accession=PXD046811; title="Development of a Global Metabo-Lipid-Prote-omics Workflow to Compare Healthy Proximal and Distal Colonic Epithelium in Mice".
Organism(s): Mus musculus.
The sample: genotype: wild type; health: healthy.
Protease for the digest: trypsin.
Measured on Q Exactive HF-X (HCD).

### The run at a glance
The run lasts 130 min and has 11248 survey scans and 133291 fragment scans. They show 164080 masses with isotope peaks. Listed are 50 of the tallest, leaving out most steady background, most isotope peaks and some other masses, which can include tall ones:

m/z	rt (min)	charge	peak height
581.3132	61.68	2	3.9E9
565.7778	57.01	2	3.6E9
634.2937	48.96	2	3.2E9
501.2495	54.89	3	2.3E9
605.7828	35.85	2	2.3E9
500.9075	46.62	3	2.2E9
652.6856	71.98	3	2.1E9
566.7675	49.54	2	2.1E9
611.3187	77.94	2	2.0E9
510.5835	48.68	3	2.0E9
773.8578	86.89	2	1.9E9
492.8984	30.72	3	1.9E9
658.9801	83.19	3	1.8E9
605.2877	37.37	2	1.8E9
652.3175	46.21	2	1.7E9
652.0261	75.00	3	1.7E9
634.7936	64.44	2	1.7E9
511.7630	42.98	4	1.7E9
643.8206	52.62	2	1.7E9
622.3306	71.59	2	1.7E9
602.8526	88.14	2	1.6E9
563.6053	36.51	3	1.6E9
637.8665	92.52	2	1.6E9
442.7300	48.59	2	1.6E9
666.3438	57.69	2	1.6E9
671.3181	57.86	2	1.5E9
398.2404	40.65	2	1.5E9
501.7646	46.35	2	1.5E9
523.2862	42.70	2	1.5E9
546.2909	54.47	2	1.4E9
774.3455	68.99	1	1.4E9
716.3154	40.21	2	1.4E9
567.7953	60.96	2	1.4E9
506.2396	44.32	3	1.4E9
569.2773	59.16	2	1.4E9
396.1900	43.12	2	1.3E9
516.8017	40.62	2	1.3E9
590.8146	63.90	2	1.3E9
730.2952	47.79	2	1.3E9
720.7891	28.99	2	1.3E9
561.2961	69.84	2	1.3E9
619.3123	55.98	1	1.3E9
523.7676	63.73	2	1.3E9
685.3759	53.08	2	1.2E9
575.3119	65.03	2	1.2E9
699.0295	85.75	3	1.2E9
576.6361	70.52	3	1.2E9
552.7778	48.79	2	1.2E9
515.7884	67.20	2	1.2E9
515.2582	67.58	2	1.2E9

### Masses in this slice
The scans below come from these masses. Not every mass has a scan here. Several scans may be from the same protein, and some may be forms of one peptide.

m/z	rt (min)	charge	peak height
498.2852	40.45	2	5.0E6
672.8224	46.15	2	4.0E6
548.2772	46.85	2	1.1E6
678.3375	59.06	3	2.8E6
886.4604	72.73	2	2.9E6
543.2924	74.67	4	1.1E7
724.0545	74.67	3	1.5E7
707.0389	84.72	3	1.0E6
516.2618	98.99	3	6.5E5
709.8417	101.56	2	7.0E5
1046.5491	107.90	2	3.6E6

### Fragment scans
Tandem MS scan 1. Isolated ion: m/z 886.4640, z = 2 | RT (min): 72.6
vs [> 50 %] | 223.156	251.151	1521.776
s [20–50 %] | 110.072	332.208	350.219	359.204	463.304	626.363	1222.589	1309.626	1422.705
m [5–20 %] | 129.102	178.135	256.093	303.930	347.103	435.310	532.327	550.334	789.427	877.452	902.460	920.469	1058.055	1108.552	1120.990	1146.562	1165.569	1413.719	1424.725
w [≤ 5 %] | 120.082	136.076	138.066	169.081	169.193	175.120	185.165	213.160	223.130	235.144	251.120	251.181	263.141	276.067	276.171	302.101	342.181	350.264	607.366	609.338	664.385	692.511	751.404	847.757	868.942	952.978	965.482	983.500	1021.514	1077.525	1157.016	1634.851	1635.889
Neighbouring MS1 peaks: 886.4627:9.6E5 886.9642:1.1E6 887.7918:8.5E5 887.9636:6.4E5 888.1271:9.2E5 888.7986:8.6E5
Top hit: HIVLSGGSTMYPGLPSR - 99%
Explained peaks:
ion	m/z
y1+	175.120
y3+	359.204
y6+	626.363
y7+	789.427
y8+	920.469
y9+	1021.514
y10+	1108.552
y11+	1165.569
y12+	1222.589
y13+	1309.626
y14+	1422.705
y15+	1521.776
y16+	1634.851
b2+	251.151
b3+	350.219
b4+	463.304
b5+	550.334
b7+	664.385
b8+	751.404
b10+	983.500
b11+	1146.562
b14+	1413.719
y3-NH3+	342.181
y6-NH3+	609.338
y8-H2O+	902.460
b3-H2O+	332.208
b5-H2O+	532.327
b10-H2O+	965.482
a2+	223.156
a4+	435.310
precursor-H2O++	877.452
internal-IV-CO	185.165
internal-IV	213.160
imm H	110.072
imm Y	136.076

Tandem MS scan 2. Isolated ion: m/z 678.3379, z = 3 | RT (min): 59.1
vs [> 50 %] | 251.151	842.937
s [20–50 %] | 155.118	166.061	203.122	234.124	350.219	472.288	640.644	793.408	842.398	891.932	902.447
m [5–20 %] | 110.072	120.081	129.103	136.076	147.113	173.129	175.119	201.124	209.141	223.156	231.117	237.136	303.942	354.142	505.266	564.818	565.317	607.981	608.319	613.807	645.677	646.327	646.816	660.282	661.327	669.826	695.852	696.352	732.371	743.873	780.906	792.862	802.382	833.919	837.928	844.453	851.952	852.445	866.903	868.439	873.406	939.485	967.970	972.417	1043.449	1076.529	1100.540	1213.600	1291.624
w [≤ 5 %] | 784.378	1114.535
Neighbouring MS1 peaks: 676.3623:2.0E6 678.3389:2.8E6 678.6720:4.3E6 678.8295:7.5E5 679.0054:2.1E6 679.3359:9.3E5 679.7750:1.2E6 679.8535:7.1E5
Top hit: LHVVENDFVGRQS[Phospho]PVTR - 80%
Explained peaks:
ion	m/z
y1+	175.119
y4+	472.288
y10++	613.807
y13++	792.862
y14++	842.398
y15++	891.932
y16+++	640.644
b2+	251.151
b3+	350.219
y10-H3PO4++	564.818
y13-H3PO4++	743.873
y14-H3PO4++	793.408
y15-H3PO4++	842.937
b13-H3PO4++	732.371
b14-H3PO4++	780.906
a2+	223.156
precursor-H3PO4+++	645.677
internal-VT-CO	173.129
internal-VT	201.124
internal-HV-CO	209.141
internal-HV	237.136
imm H	110.072
imm F	120.081
y10-H3PO4++ M+1	565.317

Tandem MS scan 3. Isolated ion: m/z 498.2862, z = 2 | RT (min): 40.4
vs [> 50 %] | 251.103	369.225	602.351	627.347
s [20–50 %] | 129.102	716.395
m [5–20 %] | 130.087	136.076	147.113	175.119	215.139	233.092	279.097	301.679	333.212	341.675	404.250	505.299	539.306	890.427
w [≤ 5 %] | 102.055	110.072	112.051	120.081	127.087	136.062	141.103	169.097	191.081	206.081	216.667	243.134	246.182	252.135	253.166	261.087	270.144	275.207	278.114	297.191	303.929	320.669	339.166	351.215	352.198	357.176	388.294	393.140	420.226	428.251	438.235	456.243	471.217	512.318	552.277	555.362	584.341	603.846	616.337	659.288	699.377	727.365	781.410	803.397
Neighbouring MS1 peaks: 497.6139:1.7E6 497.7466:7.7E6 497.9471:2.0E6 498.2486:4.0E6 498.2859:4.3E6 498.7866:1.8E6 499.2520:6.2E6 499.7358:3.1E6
Top hit: IRIEDPPR - 85%
Explained peaks:
ion	m/z
y1+	175.119
y3+	369.225
b4+	512.318
b5+	627.347
y3-H2O+	351.215
y3-NH3+	352.198
b2-NH3+	253.166
imm E	102.055
Probable second peptide in the scan: DYNPTASVK/2 at m/z 497.75, with y1+ 147.113, y2+ 246.182, b2+ 279.097, y3+ 333.212, b3+ 393.140, y4+ 404.250, y5+ 505.299, y6+ 602.351, y7+ 716.395

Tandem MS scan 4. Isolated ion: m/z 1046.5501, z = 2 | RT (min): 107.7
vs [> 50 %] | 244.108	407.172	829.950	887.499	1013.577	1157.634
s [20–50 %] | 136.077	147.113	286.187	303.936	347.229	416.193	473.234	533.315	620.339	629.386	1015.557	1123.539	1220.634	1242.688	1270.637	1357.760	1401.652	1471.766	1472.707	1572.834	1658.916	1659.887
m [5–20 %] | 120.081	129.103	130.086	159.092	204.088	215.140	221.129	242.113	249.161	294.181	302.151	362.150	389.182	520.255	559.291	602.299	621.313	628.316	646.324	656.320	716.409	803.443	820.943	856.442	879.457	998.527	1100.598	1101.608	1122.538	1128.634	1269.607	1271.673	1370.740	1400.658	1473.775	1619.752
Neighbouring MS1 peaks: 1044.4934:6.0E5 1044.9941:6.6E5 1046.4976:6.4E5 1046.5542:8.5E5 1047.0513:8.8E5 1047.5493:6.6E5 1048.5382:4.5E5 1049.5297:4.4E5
Top hit: GWYITTQNLQGPLSWTVK - 99%
Explained peaks:
ion	m/z
y1+	147.113
y3+	347.229
y4+	533.315
y5+	620.339
y8+	887.499
y9+	1015.557
y10+	1128.634
y11+	1242.688
y12+	1370.740
y14+	1572.834
b2+	244.108
b3+	407.172
b4+	520.255
y1-H2O+	129.103
y1-NH3+	130.086
y9-NH3+	998.527
imm Y	136.077
imm W	159.092

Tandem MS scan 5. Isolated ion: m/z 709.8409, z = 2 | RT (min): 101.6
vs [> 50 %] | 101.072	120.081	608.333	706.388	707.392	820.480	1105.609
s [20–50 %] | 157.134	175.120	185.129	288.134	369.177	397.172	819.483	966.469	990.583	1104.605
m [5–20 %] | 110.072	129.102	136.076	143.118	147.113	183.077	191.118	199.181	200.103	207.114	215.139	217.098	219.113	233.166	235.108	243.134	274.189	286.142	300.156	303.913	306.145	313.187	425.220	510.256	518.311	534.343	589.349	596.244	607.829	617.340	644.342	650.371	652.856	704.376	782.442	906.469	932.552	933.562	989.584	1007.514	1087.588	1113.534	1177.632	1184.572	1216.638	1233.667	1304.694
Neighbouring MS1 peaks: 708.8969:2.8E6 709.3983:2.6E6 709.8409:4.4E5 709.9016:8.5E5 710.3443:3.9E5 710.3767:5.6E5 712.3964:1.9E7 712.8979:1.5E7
Top hit: FSAFFDDAPVFR - 99%
Explained peaks:
ion	m/z
y1+	175.120
y4+	518.311
y5+	589.349
y6+	704.376
y8+	966.469
y9+	1113.534
y10+	1184.572
b2+	235.108
b3+	306.145
b2-H2O+	217.098
b3-H2O+	288.134
a2+	207.114
imm F	120.081

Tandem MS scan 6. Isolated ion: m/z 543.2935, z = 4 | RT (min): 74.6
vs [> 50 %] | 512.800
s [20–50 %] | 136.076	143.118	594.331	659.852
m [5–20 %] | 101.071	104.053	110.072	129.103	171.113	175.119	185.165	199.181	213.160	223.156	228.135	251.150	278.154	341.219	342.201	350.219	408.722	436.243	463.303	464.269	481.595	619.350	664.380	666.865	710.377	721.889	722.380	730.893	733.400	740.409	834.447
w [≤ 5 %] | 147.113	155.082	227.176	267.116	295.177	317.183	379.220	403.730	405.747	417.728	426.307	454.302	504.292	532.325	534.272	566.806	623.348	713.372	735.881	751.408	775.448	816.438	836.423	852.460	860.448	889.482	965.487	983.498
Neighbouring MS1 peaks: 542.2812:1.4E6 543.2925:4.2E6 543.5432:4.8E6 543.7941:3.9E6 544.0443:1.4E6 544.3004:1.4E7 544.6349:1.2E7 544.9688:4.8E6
Compared with scan 1, this peptide measures about 398.23 Da heavier. The peaks in common include that scan's b2+, b3+, b4+, b7+, b8+, b10+ and y1+.
Top hit: HIVLSGGSTMYPGLPSRLER - 99%
Explained peaks:
ion	m/z
y1+	175.119
y6++	379.220
y8++	464.269
y9++	512.800
y9+++	342.201
y10++	594.331
y11++	659.852
y12++	710.377
b2+	251.150
b3+	350.219
b4+	463.303
b7+	664.380
b8+	751.408
b9+	852.460
b10+	983.498
y6-NH3+	740.409
b5-H2O+	532.325
b6-H2O++	295.177
b8-H2O+	733.400
b9-H2O+	834.447
b9-H2O++	417.728
b10-H2O+	965.487
a2+	223.156
internal-GL-CO	143.118
internal-PG	155.082
internal-GL	171.113
internal-IV-CO	185.165
internal-IV	213.160
imm M	104.053
imm H	110.072
imm Y	136.076

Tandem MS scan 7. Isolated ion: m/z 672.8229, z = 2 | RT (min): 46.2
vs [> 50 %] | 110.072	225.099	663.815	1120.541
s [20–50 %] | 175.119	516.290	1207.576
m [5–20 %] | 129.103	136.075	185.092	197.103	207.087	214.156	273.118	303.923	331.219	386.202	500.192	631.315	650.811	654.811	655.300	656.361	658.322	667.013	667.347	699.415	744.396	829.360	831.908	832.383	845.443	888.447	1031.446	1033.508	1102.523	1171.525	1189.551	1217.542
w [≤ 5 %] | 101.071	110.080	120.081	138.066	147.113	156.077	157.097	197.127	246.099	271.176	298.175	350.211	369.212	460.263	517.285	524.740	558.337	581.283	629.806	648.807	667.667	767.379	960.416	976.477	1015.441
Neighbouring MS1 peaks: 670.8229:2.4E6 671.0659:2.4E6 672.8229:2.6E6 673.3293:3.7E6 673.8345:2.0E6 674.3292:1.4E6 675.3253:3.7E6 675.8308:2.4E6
Top hit: HSSGMTLDNINR - 99%
Explained peaks:
ion	m/z
y1+	175.119
y4+	516.290
y5+	631.315
y6+	744.396
y7+	845.443
y8+	976.477
y9+	1033.508
y10+	1120.541
y11+	1207.576
b2+	225.099
b5+	500.192
b8+	829.360
y10-H2O+	1102.523
y11-H2O+	1189.551
b2-H2O+	207.087
a2+	197.103
precursor-H2O++	663.815
imm H	110.072

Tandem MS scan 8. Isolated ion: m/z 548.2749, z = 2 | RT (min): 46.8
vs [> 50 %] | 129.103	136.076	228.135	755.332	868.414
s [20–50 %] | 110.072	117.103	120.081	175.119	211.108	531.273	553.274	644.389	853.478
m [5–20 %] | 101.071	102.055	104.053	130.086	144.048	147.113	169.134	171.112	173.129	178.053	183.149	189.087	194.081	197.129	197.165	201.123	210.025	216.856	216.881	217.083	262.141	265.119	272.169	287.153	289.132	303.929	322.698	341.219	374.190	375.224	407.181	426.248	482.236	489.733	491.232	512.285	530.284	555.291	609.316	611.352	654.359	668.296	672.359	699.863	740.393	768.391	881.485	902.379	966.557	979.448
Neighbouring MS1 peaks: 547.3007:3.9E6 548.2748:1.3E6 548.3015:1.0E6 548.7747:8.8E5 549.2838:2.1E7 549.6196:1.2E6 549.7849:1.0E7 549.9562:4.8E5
Top hit: VQLSDAGSYR - 99%
Explained peaks:
ion	m/z
y1+	175.119
y4+	482.236
y5+	553.274
y6+	668.296
y7+	755.332
y8+	868.414
b2+	228.135
b3+	341.219
y9-NH3+	979.448
y9-H2O++	489.733
b2-NH3+	211.108
imm Q	101.071
imm Y	136.076

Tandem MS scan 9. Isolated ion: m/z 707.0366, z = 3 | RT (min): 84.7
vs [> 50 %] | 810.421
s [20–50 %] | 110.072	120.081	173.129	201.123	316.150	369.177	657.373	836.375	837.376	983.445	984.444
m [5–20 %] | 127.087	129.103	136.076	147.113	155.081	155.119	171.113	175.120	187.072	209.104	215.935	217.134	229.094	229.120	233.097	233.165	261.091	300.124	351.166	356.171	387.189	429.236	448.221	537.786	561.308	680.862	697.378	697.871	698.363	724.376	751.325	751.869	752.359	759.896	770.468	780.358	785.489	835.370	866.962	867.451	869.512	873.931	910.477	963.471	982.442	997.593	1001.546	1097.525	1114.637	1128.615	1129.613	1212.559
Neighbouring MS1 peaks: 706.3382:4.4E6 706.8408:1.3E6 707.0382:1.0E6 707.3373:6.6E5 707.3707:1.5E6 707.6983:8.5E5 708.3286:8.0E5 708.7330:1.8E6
Top hit: EGLSIPEGAHMQVLPSGQLR - 99%
Explained peaks:
ion	m/z
y1+	175.120
y6+	657.373
y8+	869.512
y9+	997.593
y10+	1128.615
y13++	697.378
y15++	810.421
y16++	866.962
y17++	910.477
b2+	187.072
b4+	387.189
b4-H2O+	369.177
imm H	110.072
y10+ M+1	1129.613
Probable second peptide in the scan: SLDLFGC[Carbamidomethyl]EVTNR/2 at m/z 705.84, with b2+ 201.123, b3+ 316.150, b4+ 429.236, y7+ 835.370, y8+ 982.442

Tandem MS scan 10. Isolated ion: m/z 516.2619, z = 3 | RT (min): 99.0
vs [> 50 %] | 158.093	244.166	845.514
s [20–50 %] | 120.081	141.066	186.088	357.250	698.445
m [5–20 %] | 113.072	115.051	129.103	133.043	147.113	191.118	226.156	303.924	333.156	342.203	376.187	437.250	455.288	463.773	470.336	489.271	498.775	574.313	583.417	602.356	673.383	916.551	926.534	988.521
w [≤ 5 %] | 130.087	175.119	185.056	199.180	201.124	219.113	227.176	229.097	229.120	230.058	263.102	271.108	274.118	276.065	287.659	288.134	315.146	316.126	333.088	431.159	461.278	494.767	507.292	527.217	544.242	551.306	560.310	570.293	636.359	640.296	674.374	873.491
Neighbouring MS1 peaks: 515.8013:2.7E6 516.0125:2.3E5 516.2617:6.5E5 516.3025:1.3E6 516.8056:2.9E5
Top hit: C[Carbamidomethyl]DGLIDSLVHYVR - 99%
Explained peaks:
ion	m/z
y1+	175.119
y3+	437.250
y4+	574.313
y4++	287.659
y5+	673.383
y7+	873.491
y8+	988.521
y8++	494.767
y9++	551.306
y11++	636.359
b2+	276.065
b3+	333.088
y1-NH3+	158.093
a1+	133.043
internal-LID	342.203
Probable second peptide in the scan: NAFDLLLPK/2 at m/z 515.80, with y1+ 147.113, b2+ 186.088, y2+ 244.166, b3+ 333.156, y3+ 357.250, y4+ 470.336, y5+ 583.417, y6+ 698.445, y7+ 845.514, y8+ 916.551

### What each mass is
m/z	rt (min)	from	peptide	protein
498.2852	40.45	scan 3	IRIEDPPR	Actr2
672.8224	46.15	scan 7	HSSGMTLDNINR	Coq7
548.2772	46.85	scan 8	VQLSDAGSYR	Hmcn2
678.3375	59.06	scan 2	LHVVENDFVGRQS[Phospho]PVTR (uncertain)	Pkp2, if the peptide is right
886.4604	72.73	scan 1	HIVLSGGSTMYPGLPSR	Actr2
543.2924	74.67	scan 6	HIVLSGGSTMYPGLPSRLER	Actr2
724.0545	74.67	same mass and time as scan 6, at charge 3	HIVLSGGSTMYPGLPSRLER	Actr2
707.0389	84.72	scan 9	EGLSIPEGAHMQVLPSGQLR	Hmcn2
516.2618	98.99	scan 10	C[Carbamidomethyl]DGLIDSLVHYVR	Pkp2
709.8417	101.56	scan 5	FSAFFDDAPVFR	Dhx16
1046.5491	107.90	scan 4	GWYITTQNLQGPLSWTVK	Nccrp1

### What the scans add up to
- Scans 1, 3 and 6: 3 peptides of Actin-related protein 2 (Actr2, P61161). These scans cover residues 300-319 and 342-349 of its 394 residues.
- Scans 8 and 9: 2 peptides of Hemicentin-2 (Hmcn2, A2AJ76). These scans cover residues 1980-1989 and 4018-4037 of its 5100 residues.